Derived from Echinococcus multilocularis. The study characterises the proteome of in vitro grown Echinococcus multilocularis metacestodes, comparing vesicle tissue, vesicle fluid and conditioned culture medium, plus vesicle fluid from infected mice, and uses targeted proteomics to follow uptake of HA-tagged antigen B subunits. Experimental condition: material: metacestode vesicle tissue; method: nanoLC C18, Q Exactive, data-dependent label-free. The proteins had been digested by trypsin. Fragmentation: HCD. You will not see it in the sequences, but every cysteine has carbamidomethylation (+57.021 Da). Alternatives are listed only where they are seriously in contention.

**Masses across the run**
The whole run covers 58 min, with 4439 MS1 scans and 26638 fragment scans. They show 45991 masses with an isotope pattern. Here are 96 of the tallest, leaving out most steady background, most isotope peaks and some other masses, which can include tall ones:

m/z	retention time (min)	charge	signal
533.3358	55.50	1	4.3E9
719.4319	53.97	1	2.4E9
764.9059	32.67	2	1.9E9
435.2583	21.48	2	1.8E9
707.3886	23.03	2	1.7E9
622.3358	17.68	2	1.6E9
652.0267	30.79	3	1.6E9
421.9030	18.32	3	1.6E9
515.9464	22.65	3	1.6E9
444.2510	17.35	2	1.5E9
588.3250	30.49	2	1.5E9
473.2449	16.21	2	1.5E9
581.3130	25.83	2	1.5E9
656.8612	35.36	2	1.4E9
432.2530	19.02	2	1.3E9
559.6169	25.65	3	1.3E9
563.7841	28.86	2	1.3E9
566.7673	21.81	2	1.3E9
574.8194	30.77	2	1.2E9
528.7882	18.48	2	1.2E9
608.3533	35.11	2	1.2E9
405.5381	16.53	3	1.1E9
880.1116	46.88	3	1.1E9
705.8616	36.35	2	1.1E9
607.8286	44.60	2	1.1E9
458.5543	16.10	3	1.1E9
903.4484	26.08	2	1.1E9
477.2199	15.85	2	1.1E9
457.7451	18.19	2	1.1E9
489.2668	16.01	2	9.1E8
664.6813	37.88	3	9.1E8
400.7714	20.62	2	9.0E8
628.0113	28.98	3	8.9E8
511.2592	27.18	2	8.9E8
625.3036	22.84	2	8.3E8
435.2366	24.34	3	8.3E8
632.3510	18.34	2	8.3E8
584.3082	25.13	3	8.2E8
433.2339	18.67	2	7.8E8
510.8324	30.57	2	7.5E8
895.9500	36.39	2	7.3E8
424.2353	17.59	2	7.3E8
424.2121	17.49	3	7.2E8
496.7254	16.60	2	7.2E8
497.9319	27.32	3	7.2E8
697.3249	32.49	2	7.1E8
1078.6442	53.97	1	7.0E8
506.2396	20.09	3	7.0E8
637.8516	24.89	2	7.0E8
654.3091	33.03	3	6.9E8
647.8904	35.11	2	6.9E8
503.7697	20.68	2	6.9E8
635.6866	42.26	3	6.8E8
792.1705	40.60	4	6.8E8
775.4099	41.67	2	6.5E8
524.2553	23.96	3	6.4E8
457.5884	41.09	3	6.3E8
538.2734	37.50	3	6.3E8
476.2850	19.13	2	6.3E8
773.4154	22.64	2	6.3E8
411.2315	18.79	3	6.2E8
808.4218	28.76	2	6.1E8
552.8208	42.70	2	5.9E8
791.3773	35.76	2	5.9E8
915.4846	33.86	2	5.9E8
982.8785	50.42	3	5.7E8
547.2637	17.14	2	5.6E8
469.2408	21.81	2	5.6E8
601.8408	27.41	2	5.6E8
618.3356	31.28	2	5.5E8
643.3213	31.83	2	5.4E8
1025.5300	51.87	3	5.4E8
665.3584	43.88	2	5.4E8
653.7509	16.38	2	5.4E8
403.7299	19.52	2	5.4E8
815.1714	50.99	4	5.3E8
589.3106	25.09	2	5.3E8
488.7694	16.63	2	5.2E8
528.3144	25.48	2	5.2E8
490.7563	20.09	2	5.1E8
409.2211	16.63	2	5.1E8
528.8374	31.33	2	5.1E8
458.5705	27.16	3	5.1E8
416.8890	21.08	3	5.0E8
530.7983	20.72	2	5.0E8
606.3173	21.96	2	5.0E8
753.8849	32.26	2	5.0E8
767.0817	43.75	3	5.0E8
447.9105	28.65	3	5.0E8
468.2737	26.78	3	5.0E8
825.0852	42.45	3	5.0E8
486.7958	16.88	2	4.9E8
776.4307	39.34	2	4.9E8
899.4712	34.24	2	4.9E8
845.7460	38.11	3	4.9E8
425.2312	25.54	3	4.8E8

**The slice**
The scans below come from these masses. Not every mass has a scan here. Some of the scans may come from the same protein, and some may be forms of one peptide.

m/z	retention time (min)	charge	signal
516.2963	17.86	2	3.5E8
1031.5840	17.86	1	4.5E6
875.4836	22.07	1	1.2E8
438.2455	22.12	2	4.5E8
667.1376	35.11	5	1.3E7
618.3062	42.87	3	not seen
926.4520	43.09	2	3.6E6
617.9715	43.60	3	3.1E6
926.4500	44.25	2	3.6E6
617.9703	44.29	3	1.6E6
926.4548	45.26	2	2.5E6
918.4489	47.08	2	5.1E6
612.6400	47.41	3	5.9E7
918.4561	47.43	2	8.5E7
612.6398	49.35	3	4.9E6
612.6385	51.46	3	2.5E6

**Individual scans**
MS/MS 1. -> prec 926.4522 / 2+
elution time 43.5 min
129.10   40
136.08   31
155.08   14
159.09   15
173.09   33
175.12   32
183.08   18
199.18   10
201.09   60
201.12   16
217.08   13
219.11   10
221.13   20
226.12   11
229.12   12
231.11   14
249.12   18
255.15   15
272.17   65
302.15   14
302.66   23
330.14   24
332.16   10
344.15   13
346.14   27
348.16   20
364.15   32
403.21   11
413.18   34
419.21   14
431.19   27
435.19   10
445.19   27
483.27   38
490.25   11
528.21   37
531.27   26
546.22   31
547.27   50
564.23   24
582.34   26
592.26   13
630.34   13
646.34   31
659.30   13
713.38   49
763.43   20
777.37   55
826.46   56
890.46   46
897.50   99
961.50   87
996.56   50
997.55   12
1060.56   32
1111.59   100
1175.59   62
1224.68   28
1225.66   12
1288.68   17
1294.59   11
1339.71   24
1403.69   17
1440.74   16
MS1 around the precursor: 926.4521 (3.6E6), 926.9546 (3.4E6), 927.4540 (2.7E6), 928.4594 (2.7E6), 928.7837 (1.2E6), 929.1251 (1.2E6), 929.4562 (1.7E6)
Proposed sequence: EAFTDIDVALMVGAM[+15.9949]PR - very strong, 98%
Source protein: Malate dehydrogenase, cytoplasmic (EmuJ_000417100, A0A068Y451)
Assignments:
- y1, 175.12
- y2, 272.17
- y3, 419.21
- y4, 490.25
- y5, 547.27
- y6, 646.34
- y7, 777.37
- y8, 890.46
- y9, 961.50
- y10, 1060.56
- y11, 1175.59
- y12, 1288.68
- y13, 1403.69
- b2, 201.09
- b3, 348.16
- b5, 564.23
- y2-NH3, 255.15
- y5-CH4SO, 483.27
- y6-CH4SO, 582.34
- y7-CH4SO, 713.38
- y8-CH4SO, 826.46
- y9-CH4SO, 897.50
- y10-CH4SO, 996.56
- y11-CH4SO, 1111.59
- y12-CH4SO, 1224.68
- y13-CH4SO, 1339.71
- y14-CH4SO, 1440.74
- b2-H2O, 183.08
- b3-H2O, 330.14
- b4-H2O, 431.19
- b5-H2O, 546.22
- a2, 173.09
- internal DI-CO, 201.12
- internal TD, 217.08
- internal AF, 219.11
- internal FT-CO, 221.13
- internal DI, 229.12
- internal MV, 231.11
- internal FT, 249.12
- internal DID, 344.15
- internal FTD-H2O, 346.14
- internal FTD, 364.15
- internal AFTD, 435.19
- internal TDID, 445.19

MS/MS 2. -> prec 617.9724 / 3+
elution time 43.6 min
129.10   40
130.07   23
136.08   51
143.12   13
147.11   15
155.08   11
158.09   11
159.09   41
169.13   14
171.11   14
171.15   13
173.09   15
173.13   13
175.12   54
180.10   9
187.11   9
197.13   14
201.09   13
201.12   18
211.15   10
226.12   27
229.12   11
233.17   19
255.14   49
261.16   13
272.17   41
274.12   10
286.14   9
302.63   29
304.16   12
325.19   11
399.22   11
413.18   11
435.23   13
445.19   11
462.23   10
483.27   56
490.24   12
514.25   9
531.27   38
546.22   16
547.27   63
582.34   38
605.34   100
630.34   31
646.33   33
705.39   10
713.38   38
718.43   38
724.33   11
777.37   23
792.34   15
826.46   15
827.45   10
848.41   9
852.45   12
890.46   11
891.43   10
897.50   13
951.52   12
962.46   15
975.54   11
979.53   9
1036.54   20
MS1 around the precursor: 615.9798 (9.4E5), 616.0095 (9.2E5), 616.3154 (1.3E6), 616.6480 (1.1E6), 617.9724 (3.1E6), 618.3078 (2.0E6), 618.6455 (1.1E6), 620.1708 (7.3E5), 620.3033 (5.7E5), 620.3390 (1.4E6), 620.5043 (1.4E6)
Same neutral mass as scan 1, at another charge and at about the same time. A modification may sit on another residue here, which would move the fragments between the two sites. Recurring here: that scan's b2, y1, y2, y7 and y8.
Proposed sequence: EAFTDIDVALM[+15.9949]VGAMPR - moderate, 70%; alternatively EAFTDIDVALMVGAM[+15.9949]PR - very weak, 30%
These differ only in where the modification sits.
Source protein: Malate dehydrogenase, cytoplasmic (EmuJ_000417100, A0A068Y451)
Assignments for the first candidate:
- y1, 175.12
- y2, 272.17
- y5, 531.27
- y6, 630.34
- y7, 777.37
- y8, 890.46
- b2, 201.09
- b7, 792.34
- b9, 962.46
- y1-NH3, 158.09
- y2-NH3, 255.14
- y4-NH3++, 229.12
- y5-NH3, 514.25
- y7-CH4SO, 713.38
- y8-CH4SO, 826.46
- y9-CH4SO, 897.50
- b5-H2O, 546.22
- a2, 173.09
- internal DVA, 286.14
- internal IDVA, 399.22
- internal TDID, 445.19

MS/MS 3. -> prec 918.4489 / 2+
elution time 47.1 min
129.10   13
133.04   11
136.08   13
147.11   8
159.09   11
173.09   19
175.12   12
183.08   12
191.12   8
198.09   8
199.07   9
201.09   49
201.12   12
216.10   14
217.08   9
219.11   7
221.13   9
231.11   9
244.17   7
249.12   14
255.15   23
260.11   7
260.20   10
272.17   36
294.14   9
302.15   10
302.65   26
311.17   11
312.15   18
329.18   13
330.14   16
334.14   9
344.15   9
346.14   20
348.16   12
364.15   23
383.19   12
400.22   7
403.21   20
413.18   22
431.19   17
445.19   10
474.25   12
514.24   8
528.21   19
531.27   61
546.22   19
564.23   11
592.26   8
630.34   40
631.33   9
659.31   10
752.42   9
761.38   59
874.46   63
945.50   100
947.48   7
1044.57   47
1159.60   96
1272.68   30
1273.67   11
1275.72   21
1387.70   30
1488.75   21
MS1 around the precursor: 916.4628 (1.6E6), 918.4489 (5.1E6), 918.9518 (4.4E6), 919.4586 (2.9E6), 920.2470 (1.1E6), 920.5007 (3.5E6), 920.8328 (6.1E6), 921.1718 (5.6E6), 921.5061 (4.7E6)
Compared with scan 1, this peptide measures about 16.01 Da lighter. Shared peaks include that scan's b2, b3, b5, y1 and y2. Shifted by that mass: scan 1's y4 to 474.25, y5 to 531.27, y6 to 630.34, y7 to 761.38, y8 to 874.46.
Proposed sequence: EAFTDIDVALMVGAMPR - strong, 90%
Source protein: Malate dehydrogenase, cytoplasmic (EmuJ_000417100, A0A068Y451)
Assignments:
- y1, 175.12
- y2, 272.17
- y3, 403.21
- y4, 474.25
- y5, 531.27
- y6, 630.34
- y7, 761.38
- y8, 874.46
- y9, 945.50
- y10, 1044.57
- y11, 1159.60
- y12, 1272.68
- y13, 1387.70
- y14, 1488.75
- b2, 201.09
- b3, 348.16
- b5, 564.23
- y2-NH3, 255.15
- y5-NH3, 514.24
- b2-H2O, 183.08
- b3-H2O, 330.14
- b4-H2O, 431.19
- b5-H2O, 546.22
- b6-H2O, 659.31
- a2, 173.09
- internal AF-CO, 191.12
- internal TD-H2O, 199.07
- internal TD, 217.08
- internal AF, 219.11
- internal FT-CO, 221.13
- internal FT-H2O, 231.11
- internal FT, 249.12
- internal GAM, 260.11
- internal DID, 344.15
- internal FTD-H2O, 346.14
- internal FTD, 364.15
- internal TDID, 445.19

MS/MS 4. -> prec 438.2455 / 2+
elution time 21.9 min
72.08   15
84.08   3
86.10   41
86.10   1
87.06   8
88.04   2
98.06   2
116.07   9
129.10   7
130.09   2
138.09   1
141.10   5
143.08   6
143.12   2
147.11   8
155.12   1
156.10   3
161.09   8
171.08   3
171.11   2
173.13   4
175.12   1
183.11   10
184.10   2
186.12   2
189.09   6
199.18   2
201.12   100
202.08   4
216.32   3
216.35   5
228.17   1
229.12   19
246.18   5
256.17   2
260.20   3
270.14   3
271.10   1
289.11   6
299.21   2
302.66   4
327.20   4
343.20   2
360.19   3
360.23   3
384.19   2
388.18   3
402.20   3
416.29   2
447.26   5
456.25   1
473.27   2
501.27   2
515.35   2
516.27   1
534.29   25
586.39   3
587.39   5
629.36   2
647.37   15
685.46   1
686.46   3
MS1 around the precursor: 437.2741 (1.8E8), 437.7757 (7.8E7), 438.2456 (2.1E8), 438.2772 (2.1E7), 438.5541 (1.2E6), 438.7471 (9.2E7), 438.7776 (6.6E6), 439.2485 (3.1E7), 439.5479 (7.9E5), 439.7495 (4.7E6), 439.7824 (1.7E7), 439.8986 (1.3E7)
Proposed sequence: DLLSSNVK - very strong, 99%
Source protein: Malate dehydrogenase, cytoplasmic (EmuJ_000417100, A0A068Y451)
Assignments:
- y1, 147.11
- y2, 246.18
- y3, 360.23
- y4, 447.26
- y5, 534.29
- y6, 647.37
- b2, 229.12
- y1-H2O, 129.10
- y1-NH3, 130.09
- y2-H2O, 228.17
- y3-NH3, 343.20
- y6-H2O, 629.36
- a1, 88.04
- a2, 201.12
- internal SN, 202.08
- internal SSN-H2O, 271.10
- internal SSN, 289.11
- internal SSNV, 388.18
- internal LSSN, 402.20
- immonium V, 72.08
- immonium K-NH3, 84.08
- immonium L/I, 86.10
- immonium N, 87.06
Probable second peptide in the scan: STVAVGVIK (2+), giving b2 189.09, y2 260.20, y4 416.29, y5 515.35, y6 586.39, y7 685.46

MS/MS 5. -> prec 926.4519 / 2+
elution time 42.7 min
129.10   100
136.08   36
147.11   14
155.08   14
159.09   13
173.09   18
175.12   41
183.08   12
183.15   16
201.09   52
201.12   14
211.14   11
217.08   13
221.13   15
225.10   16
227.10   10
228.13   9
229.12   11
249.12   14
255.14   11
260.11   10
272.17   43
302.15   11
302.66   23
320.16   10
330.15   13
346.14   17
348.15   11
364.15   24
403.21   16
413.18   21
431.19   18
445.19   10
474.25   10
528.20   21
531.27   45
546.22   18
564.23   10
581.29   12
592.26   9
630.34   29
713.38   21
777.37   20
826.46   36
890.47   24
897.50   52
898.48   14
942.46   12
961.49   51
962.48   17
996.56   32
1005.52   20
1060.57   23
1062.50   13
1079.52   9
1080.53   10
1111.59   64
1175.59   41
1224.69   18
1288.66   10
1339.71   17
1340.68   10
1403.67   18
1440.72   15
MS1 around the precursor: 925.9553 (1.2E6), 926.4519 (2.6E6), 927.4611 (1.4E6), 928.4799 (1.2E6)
The same precursor as scan 1. A modification may sit on another residue here, which would move the fragments between the two sites. Recurring here: that scan's b5, y1, y2, y8, y9, y10, y11 and y12.
Proposed sequence: EAFTDIDVALM[+15.9949]VGAMPR - very strong, 99%
Source protein: Malate dehydrogenase, cytoplasmic (EmuJ_000417100, A0A068Y451)
Assignments:
- y1, 175.12
- y2, 272.17
- y3, 403.21
- y4, 474.25
- y5, 531.27
- y6, 630.34
- y8, 890.47
- y9, 961.49
- y10, 1060.57
- y11, 1175.59
- y12, 1288.66
- b2, 201.09
- b3, 348.15
- b5, 564.23
- y2-NH3, 255.14
- y7-CH4SO, 713.38
- y8-CH4SO, 826.46
- y9-CH4SO, 897.50
- y10-CH4SO, 996.56
- y11-CH4SO, 1111.59
- y13-CH4SO, 1339.71
- b2-H2O, 183.08
- b3-H2O, 330.15
- b4-H2O, 431.19
- b5-H2O, 546.22
- a2, 173.09
- a3, 320.16
- internal VGA, 228.13
- internal GAM, 260.11
- internal FTD-H2O, 346.14
- internal FTD, 364.15
- internal TDID, 445.19

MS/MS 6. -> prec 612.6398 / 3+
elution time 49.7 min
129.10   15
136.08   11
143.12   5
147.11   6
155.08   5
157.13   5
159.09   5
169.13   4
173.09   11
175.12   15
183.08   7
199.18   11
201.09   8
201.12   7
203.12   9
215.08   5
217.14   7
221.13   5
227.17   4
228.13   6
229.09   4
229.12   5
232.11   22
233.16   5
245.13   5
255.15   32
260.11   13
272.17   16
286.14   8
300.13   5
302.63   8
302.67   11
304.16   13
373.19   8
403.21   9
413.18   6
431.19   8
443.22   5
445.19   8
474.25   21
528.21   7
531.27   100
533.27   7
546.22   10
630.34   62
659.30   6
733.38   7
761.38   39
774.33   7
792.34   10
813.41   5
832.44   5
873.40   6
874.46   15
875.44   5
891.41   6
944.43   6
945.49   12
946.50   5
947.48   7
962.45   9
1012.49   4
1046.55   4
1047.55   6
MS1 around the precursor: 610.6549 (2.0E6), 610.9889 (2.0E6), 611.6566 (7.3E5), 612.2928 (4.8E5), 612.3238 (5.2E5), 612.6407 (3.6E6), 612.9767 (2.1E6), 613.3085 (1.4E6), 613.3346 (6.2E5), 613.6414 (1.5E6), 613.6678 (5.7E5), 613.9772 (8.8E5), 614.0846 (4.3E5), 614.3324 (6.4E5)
The same neutral mass as scan 3, in a different charge state, but 3 min later. The peaks in common include that scan's y1, y2, y3, y4, y5, y6, y7 and y8.
Proposed sequence: EAFTDIDVALMVGAMPR - very strong, 99%
Source protein: Malate dehydrogenase, cytoplasmic (EmuJ_000417100, A0A068Y451)
Assignments:
- y1, 175.12
- y2, 272.17
- y3, 403.21
- y4, 474.25
- y5, 531.27
- y6, 630.34
- y7, 761.38
- y8, 874.46
- b2, 201.09
- b7, 792.34
- b8, 891.41
- b9, 962.45
- y2-NH3, 255.15
- y4-NH3++, 229.12
- b2-H2O, 183.08
- b4-H2O, 431.19
- b5-H2O, 546.22
- b6-H2O, 659.30
- b7-H2O, 774.33
- b8-H2O, 873.40
- b9-H2O, 944.43
- a2, 173.09
- internal LM-CO, 217.14
- internal VGA, 228.13
- internal LM, 245.13
- internal GAM, 260.11
- internal DVA, 286.14
- internal TDID, 445.19

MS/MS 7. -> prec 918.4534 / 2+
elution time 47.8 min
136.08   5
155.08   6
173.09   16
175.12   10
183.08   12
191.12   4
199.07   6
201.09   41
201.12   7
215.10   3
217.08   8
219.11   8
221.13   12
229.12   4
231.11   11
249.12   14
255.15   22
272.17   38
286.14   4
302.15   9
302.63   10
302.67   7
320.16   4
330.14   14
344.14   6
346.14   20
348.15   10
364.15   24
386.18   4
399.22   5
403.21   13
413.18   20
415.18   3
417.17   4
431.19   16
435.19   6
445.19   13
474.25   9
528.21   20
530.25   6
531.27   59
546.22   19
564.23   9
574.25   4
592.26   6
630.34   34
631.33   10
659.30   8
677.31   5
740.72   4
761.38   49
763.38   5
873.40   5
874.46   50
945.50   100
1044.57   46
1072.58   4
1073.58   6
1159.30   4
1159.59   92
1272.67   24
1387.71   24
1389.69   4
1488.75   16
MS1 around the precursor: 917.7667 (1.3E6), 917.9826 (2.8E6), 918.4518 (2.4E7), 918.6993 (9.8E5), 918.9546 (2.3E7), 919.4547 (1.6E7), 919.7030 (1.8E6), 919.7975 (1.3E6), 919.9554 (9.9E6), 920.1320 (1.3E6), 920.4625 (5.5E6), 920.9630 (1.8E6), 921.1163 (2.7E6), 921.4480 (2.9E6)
The same neutral mass as scan 6, at another charge, but 2 min earlier. The peaks in common include scan 6's y1, y2, y3, y4, y5, y6, y7 and y8.
Proposed sequence: EAFTDIDVALMVGAMPR - very strong, 99%
Source protein: Malate dehydrogenase, cytoplasmic (EmuJ_000417100, A0A068Y451)
Assignments:
- y1, 175.12
- y2, 272.17
- y3, 403.21
- y4, 474.25
- y5, 531.27
- y6, 630.34
- y7, 761.38
- y8, 874.46
- y9, 945.50
- y10, 1044.57
- y11, 1159.59
- y12, 1272.67
- y13, 1387.71
- y14, 1488.75
- b2, 201.09
- b3, 348.15
- b5, 564.23
- b6, 677.31
- y2-NH3, 255.15
- y3-NH3, 386.18
- b2-H2O, 183.08
- b3-H2O, 330.14
- b4-H2O, 431.19
- b5-H2O, 546.22
- b6-H2O, 659.30
- b8-H2O, 873.40
- a2, 173.09
- a3, 320.16
- internal AF-CO, 191.12
- internal TD-H2O, 199.07
- internal DI-CO, 201.12
- internal DV, 215.10
- internal TD, 217.08
- internal AF, 219.11
- internal FT-CO, 221.13
- internal DI, 229.12
- internal FT-H2O, 231.11
- internal FT, 249.12
- internal DVA, 286.14
- internal DID, 344.14
- internal FTD-H2O, 346.14
- internal FTD, 364.15
- internal IDVA, 399.22
- internal AFTD, 435.19
- internal TDID, 445.19

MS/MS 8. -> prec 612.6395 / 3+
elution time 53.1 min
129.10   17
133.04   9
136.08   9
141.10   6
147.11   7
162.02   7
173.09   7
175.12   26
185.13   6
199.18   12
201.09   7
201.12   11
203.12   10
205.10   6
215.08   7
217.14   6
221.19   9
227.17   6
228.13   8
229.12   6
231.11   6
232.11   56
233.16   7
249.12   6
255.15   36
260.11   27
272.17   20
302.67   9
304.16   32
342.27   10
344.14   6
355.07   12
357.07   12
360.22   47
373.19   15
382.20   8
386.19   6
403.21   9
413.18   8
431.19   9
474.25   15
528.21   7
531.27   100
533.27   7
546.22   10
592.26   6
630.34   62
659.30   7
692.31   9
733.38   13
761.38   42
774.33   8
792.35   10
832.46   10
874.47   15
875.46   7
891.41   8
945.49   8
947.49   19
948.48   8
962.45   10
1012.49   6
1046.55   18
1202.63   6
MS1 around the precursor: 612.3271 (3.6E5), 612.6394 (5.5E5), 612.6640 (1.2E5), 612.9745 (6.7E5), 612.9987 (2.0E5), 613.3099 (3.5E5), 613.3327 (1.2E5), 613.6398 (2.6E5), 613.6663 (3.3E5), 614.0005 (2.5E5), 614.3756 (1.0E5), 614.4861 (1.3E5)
The same precursor as scan 6, but 3 min later. Recurring here: that scan's y1, y2, y3, y4, y5, y6, y7 and y8.
Proposed sequence: EAFTDIDVALMVGAMPR - very strong, 99%
Source protein: Malate dehydrogenase, cytoplasmic (EmuJ_000417100, A0A068Y451)
Assignments:
- y1, 175.12
- y2, 272.17
- y3, 403.21
- y4, 474.25
- y5, 531.27
- y6, 630.34
- y7, 761.38
- y8, 874.47
- b2, 201.09
- b7, 792.35
- b8, 891.41
- b9, 962.45
- y2-NH3, 255.15
- y3-NH3, 386.19
- y4-NH3++, 229.12
- b4-H2O, 431.19
- b5-H2O, 546.22
- b6-H2O, 659.30
- b7-H2O, 774.33
- a2, 173.09
- internal AL, 185.13
- internal MV-CO, 203.12
- internal VGA, 228.13
- internal MV, 231.11
- internal FT, 249.12
- internal GAM, 260.11
- internal DID, 344.14

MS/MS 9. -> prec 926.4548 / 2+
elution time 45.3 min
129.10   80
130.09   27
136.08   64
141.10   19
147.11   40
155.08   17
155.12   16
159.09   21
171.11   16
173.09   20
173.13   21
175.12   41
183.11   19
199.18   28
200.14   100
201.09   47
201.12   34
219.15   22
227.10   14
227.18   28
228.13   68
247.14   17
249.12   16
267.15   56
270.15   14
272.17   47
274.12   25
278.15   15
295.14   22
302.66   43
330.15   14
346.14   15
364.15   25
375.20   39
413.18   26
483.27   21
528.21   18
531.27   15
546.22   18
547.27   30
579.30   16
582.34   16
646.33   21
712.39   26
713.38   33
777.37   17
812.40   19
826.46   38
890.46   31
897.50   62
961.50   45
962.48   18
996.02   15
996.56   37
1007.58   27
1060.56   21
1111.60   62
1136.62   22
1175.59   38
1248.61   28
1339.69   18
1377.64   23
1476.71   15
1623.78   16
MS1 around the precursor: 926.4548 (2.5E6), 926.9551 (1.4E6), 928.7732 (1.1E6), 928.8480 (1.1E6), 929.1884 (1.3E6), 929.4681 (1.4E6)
Same precursor as scan 1, but 2 min later. The peaks in common include scan 1's y2, y5, y6, y7, y8, y9, y10 and y11.
Proposed sequence: EAFTDIDVALMVGAM[+15.9949]PR - moderate, 75%; alternatively EAFTDIDVALM[+15.9949]VGAMPR - very weak, 25%
These differ only in where the modification sits.
Source protein: Malate dehydrogenase, cytoplasmic (EmuJ_000417100, A0A068Y451)
Assignments for the first candidate:
- y1, 175.12
- y2, 272.17
- y5, 547.27
- y6, 646.33
- y7, 777.37
- y8, 890.46
- y9, 961.50
- y10, 1060.56
- y11, 1175.59
- b2, 201.09
- y5-CH4SO, 483.27
- y6-CH4SO, 582.34
- y7-CH4SO, 713.38
- y8-CH4SO, 826.46
- y9-CH4SO, 897.50
- y11-CH4SO, 1111.60
- y11-H2O++, 579.30
- b3-H2O, 330.15
- b5-H2O, 546.22
- a2, 173.09
- internal VGA, 228.13
- internal FTD-H2O, 346.14
- internal FTD, 364.15

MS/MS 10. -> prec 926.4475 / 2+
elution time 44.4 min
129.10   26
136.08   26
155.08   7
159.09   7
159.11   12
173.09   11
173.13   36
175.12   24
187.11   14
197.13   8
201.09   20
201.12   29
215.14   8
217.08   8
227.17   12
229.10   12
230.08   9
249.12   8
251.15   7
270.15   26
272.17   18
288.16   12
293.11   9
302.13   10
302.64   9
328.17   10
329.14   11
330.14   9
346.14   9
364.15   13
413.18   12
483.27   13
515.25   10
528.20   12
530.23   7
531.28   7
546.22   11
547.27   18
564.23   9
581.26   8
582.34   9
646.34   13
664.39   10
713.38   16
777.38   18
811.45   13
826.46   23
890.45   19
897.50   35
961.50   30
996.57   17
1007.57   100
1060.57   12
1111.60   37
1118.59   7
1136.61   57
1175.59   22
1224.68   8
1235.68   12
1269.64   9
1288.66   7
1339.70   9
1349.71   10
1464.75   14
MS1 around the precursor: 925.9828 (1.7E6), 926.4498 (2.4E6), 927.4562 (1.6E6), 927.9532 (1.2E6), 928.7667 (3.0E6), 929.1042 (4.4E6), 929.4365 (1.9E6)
Same precursor as scan 5, but 2 min later. A modification may sit on another residue here, which would move the fragments between the two sites. Recurring here: scan 5's b5, y1, y2, y8, y9, y10, y11 and y12.
Proposed sequence: EAFTDIDVALMVGAM[+15.9949]PR - strong, 90%
Source protein: Malate dehydrogenase, cytoplasmic (EmuJ_000417100, A0A068Y451)
Assignments:
- y1, 175.12
- y2, 272.17
- y5, 547.27
- y6, 646.34
- y7, 777.38
- y8, 890.45
- y9, 961.50
- y10, 1060.57
- y11, 1175.59
- y12, 1288.66
- b2, 201.09
- b5, 564.23
- y5-CH4SO, 483.27
- y5-NH3, 530.23
- y7-CH4SO, 713.38
- y8-CH4SO, 826.46
- y9-CH4SO, 897.50
- y10-CH4SO, 996.57
- y11-CH4SO, 1111.60
- y12-CH4SO, 1224.68
- y13-CH4SO, 1339.70
- b3-H2O, 330.14
- b5-H2O, 546.22
- a2, 173.09
- internal FTD-H2O, 346.14
- internal FTD, 364.15
Probable second peptide in the scan: SISVDNVEPVFYNLVR (2+), giving b2 201.12, b3 288.16, y6 811.45, y8 1007.57, y9 1136.61, y10 1235.68, y12 1464.75

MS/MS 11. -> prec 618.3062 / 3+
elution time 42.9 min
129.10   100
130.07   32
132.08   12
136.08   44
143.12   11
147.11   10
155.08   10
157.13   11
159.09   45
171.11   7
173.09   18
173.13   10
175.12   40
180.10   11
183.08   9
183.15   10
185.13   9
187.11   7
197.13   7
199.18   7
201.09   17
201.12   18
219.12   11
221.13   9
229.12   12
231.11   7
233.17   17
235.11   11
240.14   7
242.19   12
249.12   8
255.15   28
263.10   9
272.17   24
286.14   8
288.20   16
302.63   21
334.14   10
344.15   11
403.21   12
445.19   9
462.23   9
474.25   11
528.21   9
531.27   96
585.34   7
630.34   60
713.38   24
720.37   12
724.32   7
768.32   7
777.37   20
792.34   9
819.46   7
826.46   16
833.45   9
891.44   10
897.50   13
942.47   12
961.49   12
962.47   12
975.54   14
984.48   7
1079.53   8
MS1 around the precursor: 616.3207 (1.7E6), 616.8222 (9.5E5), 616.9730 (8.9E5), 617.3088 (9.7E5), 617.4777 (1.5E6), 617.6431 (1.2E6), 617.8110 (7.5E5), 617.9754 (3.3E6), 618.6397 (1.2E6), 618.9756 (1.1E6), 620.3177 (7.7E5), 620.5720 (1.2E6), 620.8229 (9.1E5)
Proposed sequence: EAFTDIDVALM[+15.9949]VGAMPR isolated at M+1 - very strong, 99%
Source protein: Malate dehydrogenase, cytoplasmic (EmuJ_000417100, A0A068Y451)
Assignments:
- y1, 175.12
- y2, 272.17
- y3, 403.21
- y4, 474.25
- y5, 531.27
- y6, 630.34
- y7, 777.37
- y9, 961.49
- b2, 201.09
- b7, 792.34
- y2-NH3, 255.15
- y4-NH3++, 229.12
- y7-CH4SO, 713.38
- y8-CH4SO, 826.46
- y9-CH4SO, 897.50
- b2-H2O, 183.08
- a2, 173.09
- internal DVA, 286.14
- internal DID, 344.15
- internal TDID, 445.19

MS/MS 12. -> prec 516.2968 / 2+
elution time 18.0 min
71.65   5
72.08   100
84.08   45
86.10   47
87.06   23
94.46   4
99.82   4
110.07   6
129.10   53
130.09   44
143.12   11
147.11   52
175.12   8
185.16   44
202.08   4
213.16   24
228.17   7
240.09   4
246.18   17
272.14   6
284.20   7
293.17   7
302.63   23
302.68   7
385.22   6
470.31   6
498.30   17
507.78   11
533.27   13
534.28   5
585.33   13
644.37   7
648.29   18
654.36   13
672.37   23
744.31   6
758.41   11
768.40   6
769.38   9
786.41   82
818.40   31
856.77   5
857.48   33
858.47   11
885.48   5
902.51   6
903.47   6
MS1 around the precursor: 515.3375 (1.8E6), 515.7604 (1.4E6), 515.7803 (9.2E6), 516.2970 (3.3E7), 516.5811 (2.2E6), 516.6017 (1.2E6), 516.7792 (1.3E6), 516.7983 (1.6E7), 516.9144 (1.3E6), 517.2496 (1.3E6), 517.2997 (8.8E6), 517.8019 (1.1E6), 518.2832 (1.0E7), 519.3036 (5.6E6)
Compared with scan 4, this peptide measures about 156.10 Da heavier. Recurring here: that scan's y1, y2 and y5. Shifted by that mass: that scan's b2 to 385.22 (b3 here).
Proposed sequence: RDLLSSNVK - very strong, 99%
Source protein: Malate dehydrogenase, cytoplasmic (EmuJ_000417100, A0A068Y451)
Assignments:
- y1, 147.11
- y2, 246.18
- y5, 534.28
- b2, 272.14
- b3, 385.22
- b4, 498.30
- b5, 585.33
- b5++, 293.17
- b6, 672.37
- b7, 786.41
- b8, 885.48
- y1-H2O, 129.10
- y1-NH3, 130.09
- y2-H2O, 228.17
- y8-H2O, 857.48
- b6-H2O, 654.36
- b7-H2O, 768.40
- b7-NH3, 769.38
- a4, 470.31
- a6, 644.37
- a7, 758.41
- precursor-NH3++, 507.78
- internal SN, 202.08
- immonium V, 72.08
- immonium K-NH3, 84.08
- immonium L/I, 86.10
- immonium N, 87.06
Probable second peptide in the scan: LVAVDETQR (2+), giving y1 175.12, b2 213.16, b3 284.20, y4 533.27, y5 648.29, y7 818.40

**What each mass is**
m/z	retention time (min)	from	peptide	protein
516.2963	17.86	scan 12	RDLLSSNVK	Malate dehydrogenase, cytoplasmic (A0A068Y451)
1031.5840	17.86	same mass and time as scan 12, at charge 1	RDLLSSNVK	Malate dehydrogenase, cytoplasmic (A0A068Y451)
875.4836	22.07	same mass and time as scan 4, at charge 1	DLLSSNVK	Malate dehydrogenase, cytoplasmic (A0A068Y451)
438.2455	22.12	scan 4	DLLSSNVK	Malate dehydrogenase, cytoplasmic (A0A068Y451)
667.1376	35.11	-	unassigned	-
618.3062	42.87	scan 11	EAFTDIDVALM[+15.9949]VGAMPR isolated at M+1	Malate dehydrogenase, cytoplasmic (A0A068Y451)
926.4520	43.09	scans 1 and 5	EAFTDIDVALM[+15.9949]VGAMPR	Malate dehydrogenase, cytoplasmic (A0A068Y451)
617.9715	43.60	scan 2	EAFTDIDVALM[+15.9949]VGAMPR (site uncertain)	Malate dehydrogenase, cytoplasmic (A0A068Y451)
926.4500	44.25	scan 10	EAFTDIDVALMVGAM[+15.9949]PR	Malate dehydrogenase, cytoplasmic (A0A068Y451)
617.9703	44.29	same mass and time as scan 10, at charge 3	EAFTDIDVALMVGAM[+15.9949]PR	Malate dehydrogenase, cytoplasmic (A0A068Y451)
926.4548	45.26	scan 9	EAFTDIDVALMVGAM[+15.9949]PR (site uncertain)	Malate dehydrogenase, cytoplasmic (A0A068Y451)
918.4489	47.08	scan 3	EAFTDIDVALMVGAMPR	Malate dehydrogenase, cytoplasmic (A0A068Y451)
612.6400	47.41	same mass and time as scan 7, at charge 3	EAFTDIDVALMVGAMPR	Malate dehydrogenase, cytoplasmic (A0A068Y451)
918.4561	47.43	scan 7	EAFTDIDVALMVGAMPR	Malate dehydrogenase, cytoplasmic (A0A068Y451)
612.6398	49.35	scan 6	EAFTDIDVALMVGAMPR	Malate dehydrogenase, cytoplasmic (A0A068Y451)
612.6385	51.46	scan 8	EAFTDIDVALMVGAMPR	Malate dehydrogenase, cytoplasmic (A0A068Y451)

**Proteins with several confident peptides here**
- Scans 1, 2, 3, 4, 5, 6, 7, 8, 9, 10, 11 and 12: 3 peptides of Malate dehydrogenase, cytoplasmic (EmuJ_000417100, A0A068Y451). These scans cover residues 76-92 and 99-107 of its 332 residues.